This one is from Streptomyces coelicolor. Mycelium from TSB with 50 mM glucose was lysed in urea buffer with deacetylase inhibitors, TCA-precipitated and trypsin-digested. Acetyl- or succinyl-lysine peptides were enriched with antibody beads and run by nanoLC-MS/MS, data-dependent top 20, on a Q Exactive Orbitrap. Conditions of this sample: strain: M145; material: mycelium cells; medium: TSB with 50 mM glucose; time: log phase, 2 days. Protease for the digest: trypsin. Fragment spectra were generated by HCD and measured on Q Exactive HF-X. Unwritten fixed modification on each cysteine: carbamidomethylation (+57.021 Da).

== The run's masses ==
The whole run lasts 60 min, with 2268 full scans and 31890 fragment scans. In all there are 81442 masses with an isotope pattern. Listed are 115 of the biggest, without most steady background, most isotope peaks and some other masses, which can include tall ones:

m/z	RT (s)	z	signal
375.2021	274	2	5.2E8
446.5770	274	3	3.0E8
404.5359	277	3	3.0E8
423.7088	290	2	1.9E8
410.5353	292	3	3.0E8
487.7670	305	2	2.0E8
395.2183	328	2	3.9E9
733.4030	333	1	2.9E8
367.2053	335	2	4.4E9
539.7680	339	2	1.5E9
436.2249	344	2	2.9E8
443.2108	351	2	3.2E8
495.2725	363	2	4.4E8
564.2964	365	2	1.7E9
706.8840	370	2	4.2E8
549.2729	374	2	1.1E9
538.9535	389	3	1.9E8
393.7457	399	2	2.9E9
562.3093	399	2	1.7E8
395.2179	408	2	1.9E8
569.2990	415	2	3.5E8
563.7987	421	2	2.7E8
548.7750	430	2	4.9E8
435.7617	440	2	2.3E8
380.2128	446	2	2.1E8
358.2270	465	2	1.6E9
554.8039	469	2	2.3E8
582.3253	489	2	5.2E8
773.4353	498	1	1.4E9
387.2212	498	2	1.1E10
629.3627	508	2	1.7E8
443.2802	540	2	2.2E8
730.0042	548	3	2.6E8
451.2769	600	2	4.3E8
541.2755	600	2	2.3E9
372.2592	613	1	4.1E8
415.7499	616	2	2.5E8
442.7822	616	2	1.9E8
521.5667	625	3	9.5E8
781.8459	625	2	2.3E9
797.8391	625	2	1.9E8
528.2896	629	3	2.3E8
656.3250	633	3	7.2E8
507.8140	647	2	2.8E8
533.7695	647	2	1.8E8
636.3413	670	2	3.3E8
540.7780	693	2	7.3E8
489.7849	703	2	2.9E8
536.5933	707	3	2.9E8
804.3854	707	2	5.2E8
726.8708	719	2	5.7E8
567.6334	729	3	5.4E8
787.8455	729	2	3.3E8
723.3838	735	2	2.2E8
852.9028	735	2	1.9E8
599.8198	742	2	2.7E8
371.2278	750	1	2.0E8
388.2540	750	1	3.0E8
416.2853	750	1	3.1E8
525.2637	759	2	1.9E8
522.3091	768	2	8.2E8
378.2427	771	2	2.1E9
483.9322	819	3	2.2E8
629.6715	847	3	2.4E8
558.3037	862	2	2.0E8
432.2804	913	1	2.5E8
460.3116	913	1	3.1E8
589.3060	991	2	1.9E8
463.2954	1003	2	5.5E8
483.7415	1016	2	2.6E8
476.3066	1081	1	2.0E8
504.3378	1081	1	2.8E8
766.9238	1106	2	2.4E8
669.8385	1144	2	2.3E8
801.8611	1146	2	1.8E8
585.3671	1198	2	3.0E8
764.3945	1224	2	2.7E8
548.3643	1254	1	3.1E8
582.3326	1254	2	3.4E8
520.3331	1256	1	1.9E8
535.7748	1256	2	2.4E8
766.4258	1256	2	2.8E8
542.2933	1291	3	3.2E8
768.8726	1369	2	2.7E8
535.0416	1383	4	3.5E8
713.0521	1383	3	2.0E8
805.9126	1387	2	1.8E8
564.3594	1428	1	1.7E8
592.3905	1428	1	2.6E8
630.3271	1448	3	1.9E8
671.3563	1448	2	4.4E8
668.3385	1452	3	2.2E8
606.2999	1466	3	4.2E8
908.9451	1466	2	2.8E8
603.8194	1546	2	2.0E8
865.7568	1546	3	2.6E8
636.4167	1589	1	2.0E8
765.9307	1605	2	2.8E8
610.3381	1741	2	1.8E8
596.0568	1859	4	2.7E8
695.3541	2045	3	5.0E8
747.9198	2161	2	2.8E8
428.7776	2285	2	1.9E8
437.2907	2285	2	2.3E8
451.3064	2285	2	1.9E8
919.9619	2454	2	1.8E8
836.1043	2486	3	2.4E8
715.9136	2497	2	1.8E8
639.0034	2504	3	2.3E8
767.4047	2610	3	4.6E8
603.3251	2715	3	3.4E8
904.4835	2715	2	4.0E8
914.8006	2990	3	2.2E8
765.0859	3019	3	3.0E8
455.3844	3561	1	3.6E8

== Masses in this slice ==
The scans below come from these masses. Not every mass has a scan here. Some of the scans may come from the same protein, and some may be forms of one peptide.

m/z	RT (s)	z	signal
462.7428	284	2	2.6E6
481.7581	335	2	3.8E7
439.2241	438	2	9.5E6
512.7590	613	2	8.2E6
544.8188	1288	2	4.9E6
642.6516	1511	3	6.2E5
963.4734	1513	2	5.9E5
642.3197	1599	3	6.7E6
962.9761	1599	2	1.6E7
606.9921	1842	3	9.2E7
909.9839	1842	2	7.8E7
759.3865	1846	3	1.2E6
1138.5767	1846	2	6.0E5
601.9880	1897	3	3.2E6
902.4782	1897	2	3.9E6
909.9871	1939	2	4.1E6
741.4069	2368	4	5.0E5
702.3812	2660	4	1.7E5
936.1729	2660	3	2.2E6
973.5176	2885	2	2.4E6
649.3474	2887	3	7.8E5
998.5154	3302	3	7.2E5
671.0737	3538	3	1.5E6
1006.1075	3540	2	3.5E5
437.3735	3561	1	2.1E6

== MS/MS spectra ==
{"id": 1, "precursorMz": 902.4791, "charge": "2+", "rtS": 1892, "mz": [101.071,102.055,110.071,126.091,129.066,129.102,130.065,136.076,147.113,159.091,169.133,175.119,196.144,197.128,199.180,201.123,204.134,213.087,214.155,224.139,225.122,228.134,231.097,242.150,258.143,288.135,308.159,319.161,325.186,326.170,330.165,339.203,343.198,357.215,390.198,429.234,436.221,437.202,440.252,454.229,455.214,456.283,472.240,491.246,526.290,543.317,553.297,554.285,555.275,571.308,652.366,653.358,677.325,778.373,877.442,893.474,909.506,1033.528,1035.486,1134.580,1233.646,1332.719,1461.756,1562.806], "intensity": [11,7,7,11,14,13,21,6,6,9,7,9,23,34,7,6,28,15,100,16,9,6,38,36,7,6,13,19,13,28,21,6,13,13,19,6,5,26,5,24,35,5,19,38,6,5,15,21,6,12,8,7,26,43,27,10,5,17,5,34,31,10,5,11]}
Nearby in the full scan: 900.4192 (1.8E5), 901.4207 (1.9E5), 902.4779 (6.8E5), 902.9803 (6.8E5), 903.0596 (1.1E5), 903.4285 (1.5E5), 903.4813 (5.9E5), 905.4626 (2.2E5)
Peak labels: y1 (147.113); y2 (204.134); y3 (319.161); y4 (390.198); y5 (491.246); y6 (677.325); y7 (778.373); y8 (877.442); y9 (1033.528); y10 (1134.580); y11 (1233.646); y12 (1332.719); y13 (1461.756); y14 (1562.806); b2 (242.150); b3 (343.198); b4 (472.240); b5 (571.308); y1-H2O (129.102); b2-H2O (224.139); b2-NH3 (225.122); b3-H2O (325.186); b3-NH3 (326.170); b4-H2O (454.229); b4-NH3 (455.214); b5-H2O (553.297); b5-NH3 (554.285); b6-H2O (652.366); b8-H2O (909.506); a1 (101.071); a2 (214.155); a5 (543.317); prec-H2O++ (893.474); internal VT (201.123); internal TE-H2O (213.087); internal TE (231.097); internal TK[+27.9949] (258.143); internal TW (288.135); internal TEV (330.165); internal VTK[+27.9949]-H2O (339.203); internal VTK[+27.9949] (357.215); internal TEVV (429.234); internal VVTK[+27.9949] (456.283); imm(E) (102.055); imm(W) (159.091)
Proposed sequence: QITEVVTK[+27.9949]VTWTADGK
Probability correct: 90%

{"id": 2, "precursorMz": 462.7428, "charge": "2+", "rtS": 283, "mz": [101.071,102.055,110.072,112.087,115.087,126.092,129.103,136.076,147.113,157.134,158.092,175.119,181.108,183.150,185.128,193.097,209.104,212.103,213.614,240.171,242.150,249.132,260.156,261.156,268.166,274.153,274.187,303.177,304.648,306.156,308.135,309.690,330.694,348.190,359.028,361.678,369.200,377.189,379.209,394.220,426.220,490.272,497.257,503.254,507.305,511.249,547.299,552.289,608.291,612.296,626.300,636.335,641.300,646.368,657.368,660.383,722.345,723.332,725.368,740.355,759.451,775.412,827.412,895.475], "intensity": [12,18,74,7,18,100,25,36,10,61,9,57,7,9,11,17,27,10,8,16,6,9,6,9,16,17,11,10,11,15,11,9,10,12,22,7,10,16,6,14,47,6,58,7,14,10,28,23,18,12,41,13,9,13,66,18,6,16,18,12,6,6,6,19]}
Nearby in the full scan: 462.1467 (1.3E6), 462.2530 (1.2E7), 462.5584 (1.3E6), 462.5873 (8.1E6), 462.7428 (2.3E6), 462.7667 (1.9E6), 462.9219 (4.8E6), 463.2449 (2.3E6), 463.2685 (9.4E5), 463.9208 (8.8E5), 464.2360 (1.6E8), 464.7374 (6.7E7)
Peak labels: y1 (147.113); y2 (261.156); y3 (348.190); y4 (511.249); y5 (612.296); y6 (740.355); b2 (185.128); y1-H2O (129.103); y6-H2O (722.345); y6-NH3 (723.332); y6-H2O++ (361.678); a2 (157.134); imm(Q) (101.071); imm(Y) (136.076)
Proposed sequence: AIQTYSNK
Probability correct: 95%

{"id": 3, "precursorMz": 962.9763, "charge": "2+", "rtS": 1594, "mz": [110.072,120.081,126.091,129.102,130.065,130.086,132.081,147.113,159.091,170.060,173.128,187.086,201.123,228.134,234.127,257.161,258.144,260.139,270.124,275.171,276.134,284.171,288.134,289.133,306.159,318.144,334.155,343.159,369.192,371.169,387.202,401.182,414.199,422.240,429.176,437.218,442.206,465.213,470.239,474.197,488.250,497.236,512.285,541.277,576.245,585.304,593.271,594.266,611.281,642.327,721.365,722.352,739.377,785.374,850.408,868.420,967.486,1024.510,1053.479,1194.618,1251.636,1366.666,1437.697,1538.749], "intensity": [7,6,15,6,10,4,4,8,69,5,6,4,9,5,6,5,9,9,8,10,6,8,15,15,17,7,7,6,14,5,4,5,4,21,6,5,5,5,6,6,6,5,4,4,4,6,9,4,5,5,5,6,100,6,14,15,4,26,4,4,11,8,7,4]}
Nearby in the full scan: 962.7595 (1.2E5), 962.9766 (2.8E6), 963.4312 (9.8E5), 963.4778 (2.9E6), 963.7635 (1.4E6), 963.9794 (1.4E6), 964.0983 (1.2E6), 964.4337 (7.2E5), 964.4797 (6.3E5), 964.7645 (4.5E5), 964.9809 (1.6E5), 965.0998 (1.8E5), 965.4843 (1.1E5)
Peak labels: y1 (147.113); y2 (275.171); y3 (422.240); y4 (585.304); y5 (642.327); y6 (739.377); y7 (868.420); y8 (967.486); y9 (1024.510); y10 (1194.618); y11 (1251.636); y12 (1366.666); y13 (1437.697); y14 (1538.749); b2 (201.123); b3 (387.202); b4 (488.250); y1-H2O (129.102); y1-NH3 (130.086); y2-H2O (257.161); y2-NH3 (258.144); y6-NH3 (722.352); y7-H2O (850.408); b3-H2O (369.192); b4-H2O (470.239); b5-H2O (541.277); a2 (173.128); internal GK[+42.0106] (228.134); internal TW-CO (260.139); internal TW-H2O (270.124); internal FQ (276.134); internal TW (288.134); internal PGY (318.144); internal DGK[+42.0106] (343.159); internal ADGK[+42.0106] (414.199); internal PGYF (465.213); internal WTAD (474.197); internal PGYFQ (593.271); imm(F) (120.081); imm(K(ac)-NH3) (126.091); imm(W) (159.091)
Proposed sequence: VTWTADGK[+42.0106]GVEPGYFQK
Probability correct: 99%

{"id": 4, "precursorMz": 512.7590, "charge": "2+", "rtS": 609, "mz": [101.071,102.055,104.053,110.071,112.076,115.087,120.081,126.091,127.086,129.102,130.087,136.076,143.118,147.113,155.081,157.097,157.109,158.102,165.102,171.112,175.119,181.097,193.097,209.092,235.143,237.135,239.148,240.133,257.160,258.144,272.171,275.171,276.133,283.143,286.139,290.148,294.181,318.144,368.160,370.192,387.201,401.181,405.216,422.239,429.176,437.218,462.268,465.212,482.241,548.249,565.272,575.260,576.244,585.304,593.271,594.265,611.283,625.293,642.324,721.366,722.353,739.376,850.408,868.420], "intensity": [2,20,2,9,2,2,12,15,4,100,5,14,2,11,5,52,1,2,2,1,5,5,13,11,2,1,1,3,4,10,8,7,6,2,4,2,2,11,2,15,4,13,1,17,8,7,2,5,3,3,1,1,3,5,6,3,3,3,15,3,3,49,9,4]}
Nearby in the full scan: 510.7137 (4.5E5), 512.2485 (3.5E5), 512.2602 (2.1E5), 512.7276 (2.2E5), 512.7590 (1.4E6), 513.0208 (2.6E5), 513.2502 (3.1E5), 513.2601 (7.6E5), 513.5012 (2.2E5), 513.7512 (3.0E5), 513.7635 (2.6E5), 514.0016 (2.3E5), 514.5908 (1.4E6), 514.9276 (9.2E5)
Compared with scan 3, this peptide measures about 900.43 Da lighter. Recurring here: that scan's y1, y2, y3, y4, y5, y6 and y7.
Peak labels: y1 (147.113); y2 (275.171); y3 (422.239); y4 (585.304); y5 (642.324); y6 (739.376); y6++ (370.192); y7 (868.420); b2 (157.097); b3 (286.139); y1-NH3 (130.087); y2-H2O (257.160); y3-NH3 (405.216); y5-NH3 (625.293); y6-NH3 (722.353); y7-H2O (850.408); a2 (129.102); a3 (258.144); internal PG-CO (127.086); internal PG (155.081); internal FQ (276.133); internal PGY (318.144); internal GYF (368.160); internal PGYF (465.212); internal PGYFQ (593.271); imm(Q) (101.071); imm(E) (102.055); imm(F) (120.081); imm(Y) (136.076); b2 isotope (158.102)
Proposed sequence: GVEPGYFQK
Probability correct: 99%

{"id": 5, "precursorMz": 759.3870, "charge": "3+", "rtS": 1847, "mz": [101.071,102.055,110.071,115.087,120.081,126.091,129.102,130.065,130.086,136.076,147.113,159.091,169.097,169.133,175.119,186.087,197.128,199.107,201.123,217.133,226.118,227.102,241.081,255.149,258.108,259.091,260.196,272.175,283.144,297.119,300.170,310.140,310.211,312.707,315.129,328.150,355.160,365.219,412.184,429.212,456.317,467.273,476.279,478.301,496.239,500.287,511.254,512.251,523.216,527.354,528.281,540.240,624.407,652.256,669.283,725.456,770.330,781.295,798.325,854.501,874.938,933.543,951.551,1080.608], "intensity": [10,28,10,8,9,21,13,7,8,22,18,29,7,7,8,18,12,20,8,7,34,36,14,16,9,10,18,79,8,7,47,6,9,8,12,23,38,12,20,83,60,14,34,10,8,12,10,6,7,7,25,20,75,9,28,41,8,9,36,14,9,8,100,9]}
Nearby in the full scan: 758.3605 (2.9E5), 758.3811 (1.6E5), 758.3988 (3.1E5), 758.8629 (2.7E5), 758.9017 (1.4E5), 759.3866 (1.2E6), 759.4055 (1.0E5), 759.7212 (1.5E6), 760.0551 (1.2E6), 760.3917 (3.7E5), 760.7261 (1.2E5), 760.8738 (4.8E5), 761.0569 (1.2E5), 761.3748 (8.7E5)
Peak labels: y1 (147.113); y2 (260.196); y4 (456.317); y5 (527.354); y6 (624.407); y6++ (312.707); y7 (725.456); y8 (854.501); y9 (951.551); y9++ (476.279); y16++ (874.938); b2 (300.170); b3 (429.212); b4 (528.281); y1-H2O (129.102); y1-NH3 (130.086); y9-H2O (933.543); y9-H2O++ (467.273); a2 (272.175); a4 (500.287); internal PA (169.097); internal VP-CO (169.133); internal GQ (186.087); internal VP (197.128); internal TP (199.107); internal PQ (226.118); internal EP (227.102); internal EE-H2O (241.081); internal QE (258.108); internal EE (259.091); internal QEG-H2O (297.119); internal PET-H2O (310.140); internal PVL (310.211); internal QEG (315.129); internal PET (328.150); internal PQE (355.160); internal PAPV (365.219); internal PQEG (412.184); internal PAPVL (478.301); internal PETPA (496.239); internal PQEGQ (540.240); internal PQEGQE (669.283); imm(Q) (101.071); imm(E) (102.055); imm(W) (159.091)
Proposed sequence: WIEVPQEGQEEPETPAPVLK
Probability correct: 99%

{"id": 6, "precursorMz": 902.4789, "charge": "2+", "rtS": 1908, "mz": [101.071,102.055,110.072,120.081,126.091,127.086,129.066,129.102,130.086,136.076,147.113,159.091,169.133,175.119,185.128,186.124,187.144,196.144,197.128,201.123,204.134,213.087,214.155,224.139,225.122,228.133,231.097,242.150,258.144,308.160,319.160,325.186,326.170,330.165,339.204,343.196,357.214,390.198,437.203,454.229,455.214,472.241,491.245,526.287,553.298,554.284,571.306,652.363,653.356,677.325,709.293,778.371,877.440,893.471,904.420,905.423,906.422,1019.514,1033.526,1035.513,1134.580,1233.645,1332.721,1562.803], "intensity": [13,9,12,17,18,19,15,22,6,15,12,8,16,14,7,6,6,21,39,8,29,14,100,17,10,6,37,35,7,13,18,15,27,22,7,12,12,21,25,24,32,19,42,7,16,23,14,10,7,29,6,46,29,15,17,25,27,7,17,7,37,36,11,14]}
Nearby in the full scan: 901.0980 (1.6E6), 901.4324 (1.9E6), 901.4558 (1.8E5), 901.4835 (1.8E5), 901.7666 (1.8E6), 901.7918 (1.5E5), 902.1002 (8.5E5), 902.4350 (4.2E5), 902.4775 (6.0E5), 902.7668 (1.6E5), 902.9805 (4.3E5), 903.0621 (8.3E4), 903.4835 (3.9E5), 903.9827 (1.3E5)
The same precursor as scan 1 and at about the same time. Shared peaks include that scan's y6, y7, y8, y9, y10, y11, y12 and y14.
Peak labels: y1 (147.113); y2 (204.134); y3 (319.160); y4 (390.198); y5 (491.245); y6 (677.325); y7 (778.371); y8 (877.440); y9 (1033.526); y10 (1134.580); y11 (1233.645); y12 (1332.721); y14 (1562.803); b2 (242.150); b3 (343.196); b4 (472.241); b5 (571.306); y1-H2O (129.102); y1-NH3 (130.086); y2-H2O (186.124); b2-H2O (224.139); b2-NH3 (225.122); b3-H2O (325.186); b3-NH3 (326.170); b4-H2O (454.229); b4-NH3 (455.214); b5-H2O (553.298); b5-NH3 (554.284); b6-H2O (652.363); a1 (101.071); a2 (214.155); prec-H2O++ (893.471); internal VT (201.123); internal TE-H2O (213.087); internal TE (231.097); internal TK[+27.9949] (258.144); internal TEV (330.165); internal VTK[+27.9949]-H2O (339.204); internal VTK[+27.9949] (357.214); imm(E) (102.055); imm(W) (159.091)
Proposed sequence: QITEVVTK[+27.9949]VTWTADGK
Probability correct: 90%

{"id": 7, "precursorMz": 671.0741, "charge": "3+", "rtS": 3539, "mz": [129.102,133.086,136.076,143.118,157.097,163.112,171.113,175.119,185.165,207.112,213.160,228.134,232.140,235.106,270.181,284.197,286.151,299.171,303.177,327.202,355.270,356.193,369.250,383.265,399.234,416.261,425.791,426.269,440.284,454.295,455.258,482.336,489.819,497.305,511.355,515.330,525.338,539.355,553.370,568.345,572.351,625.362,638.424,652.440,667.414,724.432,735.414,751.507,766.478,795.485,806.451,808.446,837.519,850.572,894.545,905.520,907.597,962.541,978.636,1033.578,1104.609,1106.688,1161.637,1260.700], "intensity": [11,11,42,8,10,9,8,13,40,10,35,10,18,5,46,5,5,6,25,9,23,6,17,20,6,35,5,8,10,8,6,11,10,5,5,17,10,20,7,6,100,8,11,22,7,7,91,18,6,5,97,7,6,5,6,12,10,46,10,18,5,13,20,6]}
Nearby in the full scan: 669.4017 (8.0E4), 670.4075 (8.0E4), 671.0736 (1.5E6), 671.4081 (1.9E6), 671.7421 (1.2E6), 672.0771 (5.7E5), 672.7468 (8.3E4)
Peak labels: y1 (175.119); y2 (232.140); y3 (303.177); y4 (416.261); y5 (515.330); y6 (572.351); y7 (735.414); y8 (806.451); y9 (905.520); y10 (962.541); y11 (1033.578); y12 (1104.609); y13 (1161.637); y14 (1260.700); b2 (213.160); b3 (270.181); b4 (383.265); b5 (482.336); b6 (539.355); b7 (652.440); b8 (751.507); b9 (850.572); b10 (907.597); b11 (978.636); b13 (1106.688); y3-NH3 (286.151); y4-NH3 (399.234); a2 (185.165); a4 (355.270); internal VG-CO (129.102); internal LG-CO (143.118); internal VG (157.097); internal LG (171.113); internal AY-CO (207.112); internal VGA (228.134); internal AY (235.106); internal LGI (284.197); internal VGAA (299.171); internal GIVG (327.202); internal VGIV (369.250); imm(Y) (136.076)
Proposed sequence: VLGIVGIVVGAAGVAYGVLAGR
Probability correct: 99%

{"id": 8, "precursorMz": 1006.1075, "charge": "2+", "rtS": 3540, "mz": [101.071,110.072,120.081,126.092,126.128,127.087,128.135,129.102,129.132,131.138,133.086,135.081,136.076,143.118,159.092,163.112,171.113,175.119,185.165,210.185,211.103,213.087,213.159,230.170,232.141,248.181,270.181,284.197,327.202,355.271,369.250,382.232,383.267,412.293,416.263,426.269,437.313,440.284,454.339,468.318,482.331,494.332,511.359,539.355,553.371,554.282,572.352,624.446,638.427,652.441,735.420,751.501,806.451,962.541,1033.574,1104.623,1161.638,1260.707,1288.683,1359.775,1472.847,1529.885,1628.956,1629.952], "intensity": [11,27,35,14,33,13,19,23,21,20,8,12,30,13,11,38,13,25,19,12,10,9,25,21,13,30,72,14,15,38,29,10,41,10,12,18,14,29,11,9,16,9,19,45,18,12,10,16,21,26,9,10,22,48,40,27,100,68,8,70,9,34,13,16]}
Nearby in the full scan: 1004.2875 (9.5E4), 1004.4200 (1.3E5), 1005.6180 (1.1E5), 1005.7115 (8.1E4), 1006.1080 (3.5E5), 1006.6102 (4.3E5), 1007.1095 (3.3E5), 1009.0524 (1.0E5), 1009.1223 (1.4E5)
Same neutral mass as scan 7, in a different charge state and at about the same time. Shared peaks include scan 7's y6, y7, y8, y10, y11, y12, y13 and y14.
Peak labels: y1 (175.119); y2 (232.141); y4 (416.263); y6 (572.352); y7 (735.420); y8 (806.451); y10 (962.541); y11 (1033.574); y12 (1104.623); y13 (1161.638); y14 (1260.707); y15 (1359.775); y16 (1472.847); y17 (1529.885); y18 (1628.956); b2 (213.159); b3 (270.181); b4 (383.267); b5 (482.331); b6 (539.355); b7 (652.441); b8 (751.501); a2 (185.165); a4 (355.271); a5 (454.339); a6 (511.359); a7 (624.446); internal LG-CO (143.118); internal LG (171.113); internal LGI (284.197); internal GIVG (327.202); internal VGIV (369.250); imm(Y) (136.076); y18 isotope (1629.952)
Proposed sequence: VLGIVGIVVGAAGVAYGVLAGR
Probability correct: 99%

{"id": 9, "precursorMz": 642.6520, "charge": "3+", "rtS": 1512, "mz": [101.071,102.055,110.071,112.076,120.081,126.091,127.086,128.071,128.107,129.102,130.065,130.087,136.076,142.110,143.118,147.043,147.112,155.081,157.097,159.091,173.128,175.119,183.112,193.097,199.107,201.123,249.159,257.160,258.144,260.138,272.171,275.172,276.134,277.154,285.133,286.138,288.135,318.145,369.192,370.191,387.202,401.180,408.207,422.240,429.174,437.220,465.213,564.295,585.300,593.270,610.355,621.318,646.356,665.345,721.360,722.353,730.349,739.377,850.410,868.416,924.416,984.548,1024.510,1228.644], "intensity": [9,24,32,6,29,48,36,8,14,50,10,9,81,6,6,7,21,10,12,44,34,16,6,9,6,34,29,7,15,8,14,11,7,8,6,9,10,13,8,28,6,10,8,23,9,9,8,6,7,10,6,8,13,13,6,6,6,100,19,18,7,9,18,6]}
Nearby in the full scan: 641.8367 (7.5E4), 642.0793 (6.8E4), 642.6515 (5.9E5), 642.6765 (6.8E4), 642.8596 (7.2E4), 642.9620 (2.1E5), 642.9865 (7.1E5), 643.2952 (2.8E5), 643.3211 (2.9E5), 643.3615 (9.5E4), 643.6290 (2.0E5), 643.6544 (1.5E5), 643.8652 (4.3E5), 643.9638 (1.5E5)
Peak labels: y1 (147.112); y2 (275.172); y3 (422.240); y4 (585.300); y6 (739.377); y6++ (370.191); y7 (868.416); y9 (1024.510); b2 (201.123); b3 (387.202); y1-H2O (129.102); y1-NH3 (130.087); y2-H2O (257.160); y2-NH3 (258.144); y6-NH3 (722.353); y7-H2O (850.410); b2-H2O (183.112); b3-H2O (369.192); a2 (173.128); internal PG-CO (127.086); internal PG (155.081); internal GV (157.097); internal TW-CO (260.138); internal FQ (276.134); internal GVE (286.138); internal TW (288.135); internal PGY (318.145); internal PGYF (465.213); internal PGYFQ (593.270); imm(Q) (101.071); imm(E) (102.055); imm(F) (120.081); imm(K(ac)-NH3) (126.091); imm(Y) (136.076); imm(K(ac)) (143.118); imm(W) (159.091)
Proposed sequence: VTWTADGK[+42.0106]GVEPGYFQK via the M+1 peak
Probability correct: 99%

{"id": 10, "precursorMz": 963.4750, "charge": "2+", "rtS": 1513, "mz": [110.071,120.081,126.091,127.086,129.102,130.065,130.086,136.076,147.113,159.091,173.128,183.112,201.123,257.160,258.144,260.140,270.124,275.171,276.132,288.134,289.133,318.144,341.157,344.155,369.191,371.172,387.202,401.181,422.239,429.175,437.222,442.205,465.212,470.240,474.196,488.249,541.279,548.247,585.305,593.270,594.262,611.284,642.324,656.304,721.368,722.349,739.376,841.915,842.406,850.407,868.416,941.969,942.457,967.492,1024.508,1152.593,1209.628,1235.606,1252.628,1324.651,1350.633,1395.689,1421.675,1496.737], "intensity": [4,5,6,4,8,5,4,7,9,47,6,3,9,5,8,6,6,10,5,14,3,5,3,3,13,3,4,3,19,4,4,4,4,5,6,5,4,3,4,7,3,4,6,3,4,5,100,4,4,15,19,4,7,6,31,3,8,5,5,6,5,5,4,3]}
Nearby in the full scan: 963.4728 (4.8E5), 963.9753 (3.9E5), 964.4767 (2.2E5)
Peak labels: none made
Proposed sequence: no confident match

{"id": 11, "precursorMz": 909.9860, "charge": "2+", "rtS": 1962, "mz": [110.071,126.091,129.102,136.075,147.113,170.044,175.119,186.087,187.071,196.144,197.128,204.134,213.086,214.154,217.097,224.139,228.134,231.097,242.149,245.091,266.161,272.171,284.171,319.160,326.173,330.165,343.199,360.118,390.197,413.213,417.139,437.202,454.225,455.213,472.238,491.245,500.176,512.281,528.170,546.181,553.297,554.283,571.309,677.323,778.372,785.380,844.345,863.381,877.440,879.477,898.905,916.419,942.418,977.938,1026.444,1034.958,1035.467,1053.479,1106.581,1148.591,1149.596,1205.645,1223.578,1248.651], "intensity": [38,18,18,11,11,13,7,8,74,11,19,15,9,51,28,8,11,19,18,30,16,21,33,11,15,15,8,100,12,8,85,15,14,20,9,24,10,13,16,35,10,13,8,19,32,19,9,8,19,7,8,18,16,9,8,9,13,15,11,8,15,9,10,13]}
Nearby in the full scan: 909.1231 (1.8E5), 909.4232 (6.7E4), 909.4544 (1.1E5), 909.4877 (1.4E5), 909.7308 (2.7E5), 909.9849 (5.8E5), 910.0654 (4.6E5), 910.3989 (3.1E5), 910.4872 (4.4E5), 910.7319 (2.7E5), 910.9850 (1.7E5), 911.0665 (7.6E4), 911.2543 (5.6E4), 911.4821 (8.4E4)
Compared with scan 1, the neutral mass is about 15.01 Da heavier. The peaks in common include scan 1's y1, y2, y3, y4, y5, y6, y7 and y8. Shifted by that mass: that scan's y10 to 1149.596, y11 to 1248.651.
Peak labels: y1 (147.113); y2 (204.134); y3 (319.160); y4 (390.197); y5 (491.245); y6 (677.323); y7 (778.372); y8 (877.440); y10 (1149.596); y11 (1248.651); b2 (242.149); b3 (343.199); b4 (472.238); b5 (571.309); y1-H2O (129.102); b2-H2O (224.139); b3-NH3 (326.173); b4-H2O (454.225); b4-NH3 (455.213); b5-H2O (553.297); b5-NH3 (554.283); a2 (214.154); internal TEV (330.165)
Proposed sequence: QITEVVTK[+43.0058]VTWTADGK
Probability correct: 90%

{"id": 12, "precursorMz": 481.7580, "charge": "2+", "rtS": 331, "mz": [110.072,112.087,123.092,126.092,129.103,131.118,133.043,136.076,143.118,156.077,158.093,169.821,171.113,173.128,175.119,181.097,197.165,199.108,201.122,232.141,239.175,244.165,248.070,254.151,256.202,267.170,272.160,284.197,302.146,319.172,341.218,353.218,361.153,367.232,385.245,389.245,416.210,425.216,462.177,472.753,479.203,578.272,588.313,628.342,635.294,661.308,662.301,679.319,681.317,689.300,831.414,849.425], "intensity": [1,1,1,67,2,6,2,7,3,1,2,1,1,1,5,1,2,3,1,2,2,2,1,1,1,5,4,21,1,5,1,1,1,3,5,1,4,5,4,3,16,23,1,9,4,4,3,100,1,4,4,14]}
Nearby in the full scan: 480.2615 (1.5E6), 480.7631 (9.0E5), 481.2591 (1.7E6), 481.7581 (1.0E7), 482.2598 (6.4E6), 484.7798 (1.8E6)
Peak labels: y1 (175.119); y2 (232.141); y3 (319.172); y4 (479.203); y5 (578.272); y6 (679.319); y7 (849.425); y7++ (425.216); b2 (284.197); b3 (385.245); y1-NH3 (158.093); y3-NH3 (302.146); y4-NH3 (462.177); y6-H2O (661.308); y7-H2O (831.414); y7-H2O++ (416.210); b2-NH3 (267.170); b3-H2O (367.232); a2 (256.202); prec-H2O++ (472.753); internal TV-CO (173.128); internal TV (201.122); internal K[+42.0106]T-CO (244.165); internal CS (248.070); internal K[+42.0106]T-H2O (254.151); internal K[+42.0106]T (272.160); internal TVC (361.153); imm(R-NH3) (112.087); imm(K(ac)-NH3) (126.092); imm(C(cam)) (133.043); imm(K(ac)) (143.118)
Proposed sequence: LK[+42.0106]TVCSGR
Probability correct: 99%

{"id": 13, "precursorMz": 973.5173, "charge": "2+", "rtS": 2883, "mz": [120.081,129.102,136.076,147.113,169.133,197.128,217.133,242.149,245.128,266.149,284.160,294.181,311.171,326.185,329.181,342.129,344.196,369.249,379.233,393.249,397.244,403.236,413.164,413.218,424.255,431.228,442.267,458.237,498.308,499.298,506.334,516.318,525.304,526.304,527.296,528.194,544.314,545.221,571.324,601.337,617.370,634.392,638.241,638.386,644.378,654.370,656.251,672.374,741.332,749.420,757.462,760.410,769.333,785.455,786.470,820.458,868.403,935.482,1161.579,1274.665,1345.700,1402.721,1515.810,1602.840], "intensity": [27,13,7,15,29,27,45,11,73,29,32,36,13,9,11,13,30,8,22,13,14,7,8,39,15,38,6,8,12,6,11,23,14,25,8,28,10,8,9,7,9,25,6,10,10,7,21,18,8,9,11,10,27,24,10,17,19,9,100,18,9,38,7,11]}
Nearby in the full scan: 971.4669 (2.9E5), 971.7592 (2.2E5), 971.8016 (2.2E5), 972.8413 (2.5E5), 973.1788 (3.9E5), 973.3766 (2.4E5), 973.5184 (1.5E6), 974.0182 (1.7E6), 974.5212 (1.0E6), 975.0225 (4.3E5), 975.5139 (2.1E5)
Peak labels: y1 (147.113); y2 (294.181); y3 (393.249); y4 (506.334); y5 (634.392); y6 (749.420); y7 (820.458); y8 (935.482); y10 (1161.579); y11 (1274.665); y12 (1345.700); y13 (1402.721); y14 (1515.810); y15 (1602.840); b2 (245.128); b3 (344.196); b4 (431.228); b5 (544.314); b6 (601.337); b7 (672.374); b8 (785.455); y1-H2O (129.102); y5-NH3 (617.370); b3-H2O (326.185); b4-H2O (413.218); b5-H2O (526.304); a2 (217.133); a4 (403.236); a5 (516.318); a7 (644.378); a8 (757.462); internal PV-CO (169.133); internal PV (197.128); internal QL (242.149); internal PVS-H2O (266.149); internal PVS (284.160); internal SIGA (329.181); internal PED (342.129); internal PVSI (397.244); internal PEDA (413.164); internal PVSIGA (525.304); internal PEDAD (528.194); internal PEDADQ (656.251); imm(F) (120.081)
Proposed sequence: FPVSIGALPEDADQLVFK
Probability correct: 99%

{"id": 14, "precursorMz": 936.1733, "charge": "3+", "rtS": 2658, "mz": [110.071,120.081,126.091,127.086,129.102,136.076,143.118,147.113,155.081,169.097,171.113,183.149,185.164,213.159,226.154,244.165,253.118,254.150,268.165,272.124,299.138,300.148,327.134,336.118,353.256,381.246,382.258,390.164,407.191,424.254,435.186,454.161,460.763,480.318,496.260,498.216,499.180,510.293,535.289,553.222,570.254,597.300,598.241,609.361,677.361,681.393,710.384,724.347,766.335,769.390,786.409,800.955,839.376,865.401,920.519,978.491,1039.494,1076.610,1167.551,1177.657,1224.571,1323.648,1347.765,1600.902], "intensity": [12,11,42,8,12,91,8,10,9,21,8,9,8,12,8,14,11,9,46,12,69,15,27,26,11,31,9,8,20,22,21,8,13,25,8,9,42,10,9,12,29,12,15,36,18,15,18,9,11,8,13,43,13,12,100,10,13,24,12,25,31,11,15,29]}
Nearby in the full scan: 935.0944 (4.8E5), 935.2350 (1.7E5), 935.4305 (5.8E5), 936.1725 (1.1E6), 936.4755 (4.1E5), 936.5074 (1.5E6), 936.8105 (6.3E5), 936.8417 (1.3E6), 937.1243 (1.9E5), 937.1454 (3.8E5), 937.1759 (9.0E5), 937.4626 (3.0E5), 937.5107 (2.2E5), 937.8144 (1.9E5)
Peak labels: y1 (147.113); y2 (244.165); y5 (597.300); y6 (710.384); y8 (920.519); y8++ (460.763); y9++ (510.293); y10 (1076.610); y11 (1177.657); y12 (1347.765); y15 (1600.902); y15++ (800.955); b2 (327.134); b4 (499.180); b7 (766.335); b8 (865.401); b9 (978.491); y1-H2O (129.102); y2-H2O (226.154); a2 (299.138); internal PG-CO (127.086); internal PG (155.081); internal PA (169.097); internal AV (171.113); internal VL-CO (185.164); internal VL (213.159); internal PGV (254.150); internal VPA (268.165); internal GDV (272.124); internal YGD (336.118); internal PGVK[+42.0106] (424.254); internal YGDV (435.186); internal PAVLV (480.318); internal PAVLVE (609.361); internal PILTDH (677.361); imm(H) (110.071); imm(K(ac)-NH3) (126.091); imm(Y) (136.076); imm(K(ac)) (143.118)
Proposed sequence: YYGDVPAVLVEPGVK[+42.0106]TGVPILTDHPK
Probability correct: 99%

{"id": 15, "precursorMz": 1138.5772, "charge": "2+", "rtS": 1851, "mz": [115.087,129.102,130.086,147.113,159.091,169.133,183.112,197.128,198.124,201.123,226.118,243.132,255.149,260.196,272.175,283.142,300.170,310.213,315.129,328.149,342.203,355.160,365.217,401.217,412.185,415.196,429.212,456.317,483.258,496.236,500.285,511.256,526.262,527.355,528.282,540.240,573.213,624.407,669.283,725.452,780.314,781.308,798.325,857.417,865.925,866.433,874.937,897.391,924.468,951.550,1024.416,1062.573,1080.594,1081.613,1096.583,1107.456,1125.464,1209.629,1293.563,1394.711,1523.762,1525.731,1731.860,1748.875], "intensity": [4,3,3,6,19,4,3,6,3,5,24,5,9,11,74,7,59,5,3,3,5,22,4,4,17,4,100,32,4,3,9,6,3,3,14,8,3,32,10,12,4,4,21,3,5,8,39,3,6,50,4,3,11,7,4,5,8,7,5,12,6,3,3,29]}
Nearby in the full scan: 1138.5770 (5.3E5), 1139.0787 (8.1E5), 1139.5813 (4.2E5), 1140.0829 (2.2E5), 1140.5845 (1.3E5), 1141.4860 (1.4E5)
The same neutral mass as scan 5, at another charge and at about the same time. The peaks in common include that scan's y1, y2, y4, y5, y6, y7, y9 and y16++.
Peak labels: y1 (147.113); y2 (260.196); y4 (456.317); y5 (527.355); y6 (624.407); y7 (725.452); y9 (951.550); y10 (1080.594); y11 (1209.629); y13 (1394.711); y14 (1523.762); y16 (1748.875); y16++ (874.937); y17++ (924.468); b2 (300.170); b3 (429.212); b4 (528.282); y1-H2O (129.102); y1-NH3 (130.086); y10-H2O (1062.573); y16-H2O++ (865.925); a2 (272.175); a3 (401.217); a4 (500.285); internal VP-CO (169.133); internal VP (197.128); internal PQ-CO (198.124); internal PQ (226.118); internal IE (243.132); internal PVL (310.213); internal QEG (315.129); internal PET (328.149); internal IEV (342.203); internal PQE (355.160); internal PAPV (365.217); internal PQEG (412.185); internal PETPA (496.236); internal PQEGQ (540.240); internal PQEGQE (669.283); imm(W) (159.091); y16-H2O++ isotope (866.433)
Proposed sequence: WIEVPQEGQEEPETPAPVLK
Probability correct: 99%

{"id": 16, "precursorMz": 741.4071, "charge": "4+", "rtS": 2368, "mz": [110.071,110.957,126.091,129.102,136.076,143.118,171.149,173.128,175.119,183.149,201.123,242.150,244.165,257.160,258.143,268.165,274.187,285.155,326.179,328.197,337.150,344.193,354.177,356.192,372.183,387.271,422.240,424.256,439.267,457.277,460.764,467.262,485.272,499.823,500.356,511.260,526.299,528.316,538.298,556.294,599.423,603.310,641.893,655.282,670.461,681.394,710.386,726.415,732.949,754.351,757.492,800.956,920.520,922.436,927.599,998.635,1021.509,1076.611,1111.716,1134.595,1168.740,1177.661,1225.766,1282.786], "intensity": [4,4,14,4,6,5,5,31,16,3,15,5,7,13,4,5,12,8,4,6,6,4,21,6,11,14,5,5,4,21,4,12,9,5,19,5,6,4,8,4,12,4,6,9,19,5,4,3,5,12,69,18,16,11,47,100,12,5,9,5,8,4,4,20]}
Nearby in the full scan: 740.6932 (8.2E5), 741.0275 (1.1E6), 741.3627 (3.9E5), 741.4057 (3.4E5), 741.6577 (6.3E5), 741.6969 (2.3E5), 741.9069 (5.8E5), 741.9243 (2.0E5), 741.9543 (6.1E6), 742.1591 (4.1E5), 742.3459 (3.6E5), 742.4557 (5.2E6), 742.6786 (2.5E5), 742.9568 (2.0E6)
Against scan 14, this peptide measures about 156.10 Da heavier. The peaks in common include that scan's y2, y6, y8, y8++, y10, y11 and y15++. Shifted by that mass: that scan's b4 to 655.282 (b5 here), b7 to 922.436 (b8 here), b8 to 1021.509 (b9 here), b9 to 1134.595 (b10 here).
Peak labels: y2 (244.165); y6 (710.386); y8 (920.520); y8++ (460.764); y10 (1076.611); y11 (1177.661); y15++ (800.956); b5 (655.282); b6 (754.351); b8 (922.436); b9 (1021.509); b9++ (511.260); b10 (1134.595); y1-H2O (129.102); imm(H) (110.071); imm(K(ac)-NH3) (126.091); imm(Y) (136.076); imm(K(ac)) (143.118)
Proposed sequence: RYYGDVPAVLVEPGVK[+42.0106]TGVPILTDHPK
Probability correct: 90%

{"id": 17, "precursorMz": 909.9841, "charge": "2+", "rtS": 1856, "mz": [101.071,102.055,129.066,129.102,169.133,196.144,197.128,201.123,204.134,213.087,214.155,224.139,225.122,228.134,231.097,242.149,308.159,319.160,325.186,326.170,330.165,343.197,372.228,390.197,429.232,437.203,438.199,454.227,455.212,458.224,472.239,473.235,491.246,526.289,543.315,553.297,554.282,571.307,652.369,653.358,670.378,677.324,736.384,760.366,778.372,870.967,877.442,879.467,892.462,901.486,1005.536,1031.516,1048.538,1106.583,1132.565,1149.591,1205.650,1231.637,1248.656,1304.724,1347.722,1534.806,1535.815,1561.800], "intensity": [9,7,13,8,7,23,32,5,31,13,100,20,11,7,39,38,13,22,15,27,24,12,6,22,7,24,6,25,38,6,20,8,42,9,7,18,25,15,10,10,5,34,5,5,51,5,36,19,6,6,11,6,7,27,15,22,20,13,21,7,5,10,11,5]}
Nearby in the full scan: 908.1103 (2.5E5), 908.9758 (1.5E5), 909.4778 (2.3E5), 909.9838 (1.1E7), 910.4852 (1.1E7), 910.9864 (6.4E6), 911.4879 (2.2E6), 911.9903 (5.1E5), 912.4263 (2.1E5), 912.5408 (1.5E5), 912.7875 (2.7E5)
The same precursor as scan 11, but 2 min earlier. The peaks in common include that scan's y3, y4, y5, y6, y7, y8, y10 and y11.
Peak labels: y2 (204.134); y3 (319.160); y4 (390.197); y5 (491.246); y6 (677.324); y7 (778.372); y8 (877.442); y9 (1048.538); y10 (1149.591); y11 (1248.656); y12 (1347.722); b2 (242.149); b3 (343.197); b4 (472.239); b5 (571.307); b6 (670.378); y1-H2O (129.102); y5-H2O (473.235); y7-H2O (760.366); y9-NH3 (1031.516); y10-NH3 (1132.565); y11-NH3 (1231.637); b2-H2O (224.139); b2-NH3 (225.122); b3-H2O (325.186); b3-NH3 (326.170); b4-H2O (454.227); b4-NH3 (455.212); b5-H2O (553.297); b5-NH3 (554.282); b6-H2O (652.369); a1 (101.071); a2 (214.155); a5 (543.315); internal VT (201.123); internal TE-H2O (213.087); internal TE (231.097); internal TEV (330.165); internal TEVV (429.232); imm(E) (102.055)
Proposed sequence: QITEVVTK[+43.0058]VTWTADGK
Probability correct: 90%

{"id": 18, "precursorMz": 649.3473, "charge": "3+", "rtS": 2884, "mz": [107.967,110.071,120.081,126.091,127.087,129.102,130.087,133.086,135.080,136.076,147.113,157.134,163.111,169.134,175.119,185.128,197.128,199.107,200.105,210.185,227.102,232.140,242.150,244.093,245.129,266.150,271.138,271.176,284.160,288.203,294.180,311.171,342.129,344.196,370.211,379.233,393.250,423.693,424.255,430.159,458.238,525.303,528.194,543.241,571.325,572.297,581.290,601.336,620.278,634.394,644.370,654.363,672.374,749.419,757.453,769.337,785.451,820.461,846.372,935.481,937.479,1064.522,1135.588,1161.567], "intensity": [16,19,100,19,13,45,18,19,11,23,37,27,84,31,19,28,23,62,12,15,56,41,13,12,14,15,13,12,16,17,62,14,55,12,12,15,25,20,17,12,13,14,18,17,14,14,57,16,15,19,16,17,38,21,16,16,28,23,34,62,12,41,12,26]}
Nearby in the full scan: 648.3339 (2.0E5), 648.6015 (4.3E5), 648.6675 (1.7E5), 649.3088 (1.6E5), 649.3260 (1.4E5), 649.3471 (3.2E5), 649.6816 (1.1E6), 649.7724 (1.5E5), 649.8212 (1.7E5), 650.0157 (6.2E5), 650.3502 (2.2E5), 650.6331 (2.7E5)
Same neutral mass as scan 13, in a different charge state and at about the same time. The peaks in common include that scan's y1, y2, y3, y5, y6, y7, y8 and y10.
Peak labels: y1 (147.113); y2 (294.180); y3 (393.250); y3++ (197.128); y5 (634.394); y6 (749.419); y7 (820.461); y8 (935.481); y9 (1064.522); y10 (1161.567); y10++ (581.290); b2 (245.129); b3 (344.196); b6 (601.336); b7 (672.374); b8 (785.451); y1-H2O (129.102); y1-NH3 (130.087); y10-H2O++ (572.297); b7-H2O (654.363); internal IGA (242.150); internal PVS-H2O (266.150); internal PVS (284.160); internal PED (342.129); internal DADQ (430.159); internal PVSIGA (525.303); internal PEDAD (528.194); imm(F) (120.081)
Proposed sequence: FPVSIGALPEDADQLVFK
Probability correct: 99%

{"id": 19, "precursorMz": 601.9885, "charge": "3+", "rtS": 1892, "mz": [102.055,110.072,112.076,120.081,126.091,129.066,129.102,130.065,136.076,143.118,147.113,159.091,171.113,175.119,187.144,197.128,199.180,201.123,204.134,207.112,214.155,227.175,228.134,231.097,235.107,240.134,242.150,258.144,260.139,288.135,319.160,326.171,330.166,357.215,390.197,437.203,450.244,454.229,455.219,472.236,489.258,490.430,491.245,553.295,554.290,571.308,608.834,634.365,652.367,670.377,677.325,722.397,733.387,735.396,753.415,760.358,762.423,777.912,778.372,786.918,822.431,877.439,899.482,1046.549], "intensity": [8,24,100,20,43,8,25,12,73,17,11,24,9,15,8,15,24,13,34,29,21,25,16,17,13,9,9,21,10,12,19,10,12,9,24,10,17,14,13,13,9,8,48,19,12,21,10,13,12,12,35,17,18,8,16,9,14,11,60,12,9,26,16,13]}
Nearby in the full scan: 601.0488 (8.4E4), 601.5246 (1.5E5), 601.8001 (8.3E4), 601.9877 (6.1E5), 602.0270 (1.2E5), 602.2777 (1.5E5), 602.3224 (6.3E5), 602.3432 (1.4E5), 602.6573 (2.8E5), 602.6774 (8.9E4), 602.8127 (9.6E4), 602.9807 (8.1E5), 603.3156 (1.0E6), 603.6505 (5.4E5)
Same neutral mass as scan 1, at another charge and at about the same time. Shared peaks include scan 1's y1, y2, y3, y4, y5, y6, y7 and y8.
Peak labels: y1 (147.113); y2 (204.134); y3 (319.160); y4 (390.197); y5 (491.245); y6 (677.325); y7 (778.372); y8 (877.439); b2 (242.150); b4 (472.236); b5 (571.308); b6 (670.377); y1-H2O (129.102); y7-H2O (760.358); b3-NH3 (326.171); b4-H2O (454.229); b5-H2O (553.295); b6-H2O (652.367); b7-H2O (753.415); a2 (214.155); internal TEV (330.166); internal VTK[+27.9949] (357.215); imm(E) (102.055); imm(W) (159.091)
Proposed sequence: QITEVVTK[+27.9949]VTWTADGK
Probability correct: 90%

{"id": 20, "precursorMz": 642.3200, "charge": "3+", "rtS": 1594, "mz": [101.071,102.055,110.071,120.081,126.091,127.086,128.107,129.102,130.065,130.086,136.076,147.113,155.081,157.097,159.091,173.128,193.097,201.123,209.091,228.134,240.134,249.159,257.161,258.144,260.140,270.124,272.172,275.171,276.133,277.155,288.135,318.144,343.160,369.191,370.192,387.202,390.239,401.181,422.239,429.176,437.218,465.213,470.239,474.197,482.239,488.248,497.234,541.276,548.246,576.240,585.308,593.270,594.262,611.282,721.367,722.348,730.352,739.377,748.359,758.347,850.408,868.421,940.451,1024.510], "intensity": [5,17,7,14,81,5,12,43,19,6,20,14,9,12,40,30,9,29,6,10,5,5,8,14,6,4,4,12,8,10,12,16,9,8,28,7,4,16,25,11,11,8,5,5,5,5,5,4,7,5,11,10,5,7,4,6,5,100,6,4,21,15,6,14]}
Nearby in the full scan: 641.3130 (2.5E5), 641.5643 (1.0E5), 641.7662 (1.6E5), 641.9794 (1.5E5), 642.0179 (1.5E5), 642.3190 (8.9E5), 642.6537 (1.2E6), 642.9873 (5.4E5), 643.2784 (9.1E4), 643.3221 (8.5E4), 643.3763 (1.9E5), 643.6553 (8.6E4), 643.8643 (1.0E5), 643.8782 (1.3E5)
Same neutral mass as scan 3, at another charge and at about the same time. Shared peaks include that scan's b4, y1, y2, y3, y4, y6, y7 and y9.
Peak labels: y1 (147.113); y2 (275.171); y3 (422.239); y4 (585.308); y6 (739.377); y6++ (370.192); y7 (868.421); y9 (1024.510); b2 (201.123); b3 (387.202); b4 (488.248); y1-H2O (129.102); y1-NH3 (130.086); y2-H2O (257.161); y2-NH3 (258.144); y6-NH3 (722.348); y7-H2O (850.408); b3-H2O (369.191); b4-H2O (470.239); b5-H2O (541.276); b9-H2O (940.451); a2 (173.128); internal PG-CO (127.086); internal PG (155.081); internal GV (157.097); internal GK[+42.0106] (228.134); internal TW-CO (260.140); internal TW-H2O (270.124); internal FQ (276.133); internal TW (288.135); internal PGY (318.144); internal DGK[+42.0106] (343.160); internal PGYF (465.213); internal WTAD (474.197); internal PGYFQ (593.270); imm(Q) (101.071); imm(E) (102.055); imm(F) (120.081); imm(K(ac)-NH3) (126.091); imm(Y) (136.076); imm(W) (159.091)
Proposed sequence: VTWTADGK[+42.0106]GVEPGYFQK
Probability correct: 99%

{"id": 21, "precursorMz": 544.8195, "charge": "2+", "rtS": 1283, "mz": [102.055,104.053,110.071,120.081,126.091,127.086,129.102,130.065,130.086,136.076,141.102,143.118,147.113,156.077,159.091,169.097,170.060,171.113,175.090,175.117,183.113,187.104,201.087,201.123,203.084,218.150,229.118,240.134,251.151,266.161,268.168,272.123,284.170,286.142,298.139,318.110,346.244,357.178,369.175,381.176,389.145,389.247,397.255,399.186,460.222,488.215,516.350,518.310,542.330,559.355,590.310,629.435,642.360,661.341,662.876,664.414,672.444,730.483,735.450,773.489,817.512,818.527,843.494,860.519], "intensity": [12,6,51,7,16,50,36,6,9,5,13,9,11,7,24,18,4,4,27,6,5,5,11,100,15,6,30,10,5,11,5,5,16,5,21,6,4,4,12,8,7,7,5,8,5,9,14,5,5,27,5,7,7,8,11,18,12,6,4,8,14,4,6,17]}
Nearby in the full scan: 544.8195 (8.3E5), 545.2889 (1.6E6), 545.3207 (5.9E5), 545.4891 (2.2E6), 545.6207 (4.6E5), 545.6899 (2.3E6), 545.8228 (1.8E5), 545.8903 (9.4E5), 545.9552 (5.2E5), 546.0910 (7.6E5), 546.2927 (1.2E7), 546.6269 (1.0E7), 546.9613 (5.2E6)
Peak labels: y1 (175.117); y5 (559.355); y6 (672.444); y7 (773.489); y8 (860.519); b2 (229.118); y5-NH3 (542.330); y8-NH3 (843.494); b3-H2O (298.139); b4-H2O (399.186); a2 (201.123)
Proposed sequence: LDSTLTALVR
Probability correct: 90%

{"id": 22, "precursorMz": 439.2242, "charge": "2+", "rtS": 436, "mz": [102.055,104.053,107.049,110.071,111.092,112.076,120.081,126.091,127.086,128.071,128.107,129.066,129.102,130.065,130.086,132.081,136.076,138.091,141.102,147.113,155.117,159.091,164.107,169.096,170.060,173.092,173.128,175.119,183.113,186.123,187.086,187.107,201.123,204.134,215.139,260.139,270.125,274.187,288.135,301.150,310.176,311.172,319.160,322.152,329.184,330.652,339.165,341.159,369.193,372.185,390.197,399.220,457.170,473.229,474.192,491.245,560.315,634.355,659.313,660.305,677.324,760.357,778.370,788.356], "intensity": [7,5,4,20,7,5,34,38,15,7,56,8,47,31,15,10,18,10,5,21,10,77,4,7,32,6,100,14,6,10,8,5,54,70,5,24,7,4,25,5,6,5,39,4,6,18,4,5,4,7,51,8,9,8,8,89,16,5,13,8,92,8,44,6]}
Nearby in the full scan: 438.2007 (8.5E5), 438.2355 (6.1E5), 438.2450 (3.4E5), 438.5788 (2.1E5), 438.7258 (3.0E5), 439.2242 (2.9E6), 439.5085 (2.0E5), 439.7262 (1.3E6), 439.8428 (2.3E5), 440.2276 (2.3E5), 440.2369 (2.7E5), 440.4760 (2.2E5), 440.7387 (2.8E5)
Compared with scan 6, this peptide measures about 926.51 Da lighter. The peaks in common include scan 6's y1, y2, y3, y4, y5, y6 and y7.
Peak labels: y1 (147.113); y2 (204.134); y3 (319.160); y4 (390.197); y5 (491.245); y6 (677.324); y6++ (339.165); y7 (778.370); b2 (201.123); y1-H2O (129.102); y1-NH3 (130.086); y2-H2O (186.123); y2-NH3 (187.107); y3-H2O (301.150); y4-H2O (372.185); y6-H2O (659.313); y6-NH3++ (330.652); y7-H2O (760.357); b2-H2O (183.113); b3-H2O (369.193); a2 (173.128); internal TA (173.092); internal TW-CO (260.139); internal TW-H2O (270.125); internal TW (288.135); imm(W) (159.091)
Proposed sequence: VTWTADGK
Probability correct: 99%

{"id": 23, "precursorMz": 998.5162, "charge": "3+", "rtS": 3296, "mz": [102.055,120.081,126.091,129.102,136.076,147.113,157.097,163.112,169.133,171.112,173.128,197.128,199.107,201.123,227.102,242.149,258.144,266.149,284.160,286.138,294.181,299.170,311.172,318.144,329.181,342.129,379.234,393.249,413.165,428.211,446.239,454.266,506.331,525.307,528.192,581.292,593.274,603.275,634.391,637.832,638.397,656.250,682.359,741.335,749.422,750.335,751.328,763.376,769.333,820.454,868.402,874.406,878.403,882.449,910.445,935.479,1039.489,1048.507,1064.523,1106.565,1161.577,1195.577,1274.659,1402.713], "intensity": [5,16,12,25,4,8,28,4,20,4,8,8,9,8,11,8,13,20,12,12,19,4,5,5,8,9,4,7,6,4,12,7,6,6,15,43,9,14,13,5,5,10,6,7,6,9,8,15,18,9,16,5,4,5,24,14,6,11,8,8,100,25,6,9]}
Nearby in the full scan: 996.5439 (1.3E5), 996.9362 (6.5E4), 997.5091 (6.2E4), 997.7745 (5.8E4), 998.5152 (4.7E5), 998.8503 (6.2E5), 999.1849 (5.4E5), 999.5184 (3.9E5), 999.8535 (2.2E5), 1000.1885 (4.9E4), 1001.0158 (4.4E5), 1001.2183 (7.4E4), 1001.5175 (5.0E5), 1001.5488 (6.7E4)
Against scan 18, this peptide measures about 1047.51 Da heavier. The peaks in common include scan 18's y3++, y5, y6, y7, y8, y9, y10 and y10++.
Peak labels: y1 (147.113); y2 (294.181); y3 (393.249); y3++ (197.128); y4 (506.331); y5 (634.391); y6 (749.422); y7 (820.454); y8 (935.479); y9 (1064.523); y10 (1161.577); y10++ (581.292); y11 (1274.659); y11++ (637.832); y13 (1402.713); b2 (157.097); b3 (286.138); b6 (603.275); b8 (878.403); b9 (1048.507); b10 (1195.577); a2 (129.102); a3 (258.144); internal IG (171.112); internal SI-CO (173.128); internal EP-CO (199.107); internal SI (201.123); internal EP (227.102); internal QL (242.149); internal PVS-H2O (266.149); internal PVS (284.160); internal QK[+42.0106] (299.170); internal PGY (318.144); internal SIGA (329.181); internal PED (342.129); internal PEDA (413.165); internal ADQL (428.211); internal FQK[+42.0106] (446.239); internal PVSIG (454.266); internal PEDAD (528.192); internal PGYFQ (593.274); internal PEDADQ (656.250); internal PGYFQK[+42.0106] (763.376); imm(E) (102.055); imm(F) (120.081); imm(K(ac)-NH3) (126.091); imm(Y) (136.076)
Proposed sequence: GVEPGYFQK[+42.0106]FPVSIGALPEDADQLVFK
Probability correct: 99%

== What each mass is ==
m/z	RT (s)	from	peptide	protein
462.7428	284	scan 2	AIQTYSNK	Conserved hypothetical membrane protein (Q93J39)
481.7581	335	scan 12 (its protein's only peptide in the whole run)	LK[+42.0106]TVCSGR	hutH (rests on one peptide)
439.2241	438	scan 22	VTWTADGK	Conserved hypothetical membrane protein (Q93J39)
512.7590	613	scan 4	GVEPGYFQK	Conserved hypothetical membrane protein (Q93J39)
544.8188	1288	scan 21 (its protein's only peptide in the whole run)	LDSTLTALVR	Integral membrane protein (Q9AJZ2) (rests on one peptide)
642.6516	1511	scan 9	VTWTADGK[+42.0106]GVEPGYFQK via the M+1 peak	Conserved hypothetical membrane protein (Q93J39)
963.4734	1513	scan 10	unknown	-
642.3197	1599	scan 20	VTWTADGK[+42.0106]GVEPGYFQK	Conserved hypothetical membrane protein (Q93J39)
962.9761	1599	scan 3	VTWTADGK[+42.0106]GVEPGYFQK	Conserved hypothetical membrane protein (Q93J39)
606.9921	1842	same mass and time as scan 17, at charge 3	QITEVVTK[+43.0058]VTWTADGK	Conserved hypothetical membrane protein (Q93J39)
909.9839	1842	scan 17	QITEVVTK[+43.0058]VTWTADGK	Conserved hypothetical membrane protein (Q93J39)
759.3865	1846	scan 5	WIEVPQEGQEEPETPAPVLK	Conserved hypothetical membrane protein (Q93J39)
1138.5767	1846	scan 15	WIEVPQEGQEEPETPAPVLK	Conserved hypothetical membrane protein (Q93J39)
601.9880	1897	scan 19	QITEVVTK[+27.9949]VTWTADGK	Conserved hypothetical membrane protein (Q93J39)
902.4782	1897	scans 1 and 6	QITEVVTK[+27.9949]VTWTADGK	Conserved hypothetical membrane protein (Q93J39)
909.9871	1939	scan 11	QITEVVTK[+43.0058]VTWTADGK	Conserved hypothetical membrane protein (Q93J39)
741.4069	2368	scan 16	RYYGDVPAVLVEPGVK[+42.0106]TGVPILTDHPK	coaX
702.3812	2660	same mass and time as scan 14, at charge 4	YYGDVPAVLVEPGVK[+42.0106]TGVPILTDHPK	coaX
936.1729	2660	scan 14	YYGDVPAVLVEPGVK[+42.0106]TGVPILTDHPK	coaX
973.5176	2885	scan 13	FPVSIGALPEDADQLVFK	Conserved hypothetical membrane protein (Q93J39)
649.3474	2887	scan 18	FPVSIGALPEDADQLVFK	Conserved hypothetical membrane protein (Q93J39)
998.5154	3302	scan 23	GVEPGYFQK[+42.0106]FPVSIGALPEDADQLVFK	Conserved hypothetical membrane protein (Q93J39)
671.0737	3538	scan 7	VLGIVGIVVGAAGVAYGVLAGR	Conserved hypothetical membrane protein (Q93J39)
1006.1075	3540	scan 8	VLGIVGIVVGAAGVAYGVLAGR	Conserved hypothetical membrane protein (Q93J39)
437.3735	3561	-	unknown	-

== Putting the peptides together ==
- Scans 1, 2, 3, 4, 5, 6, 7, 8, 9, 11, 13, 15, 17, 18, 19, 20, 22 and 23: 9 peptides of Conserved hypothetical membrane protein (SCO3967, Q93J39). These scans cover residues 100-150, 155-174 and 224-245 of its 253 residues.
- Scans 14 and 16: 2 peptides of Type III pantothenate kinase (coaX, Q9X8N6). These scans cover residues 83-109 of its 265 residues.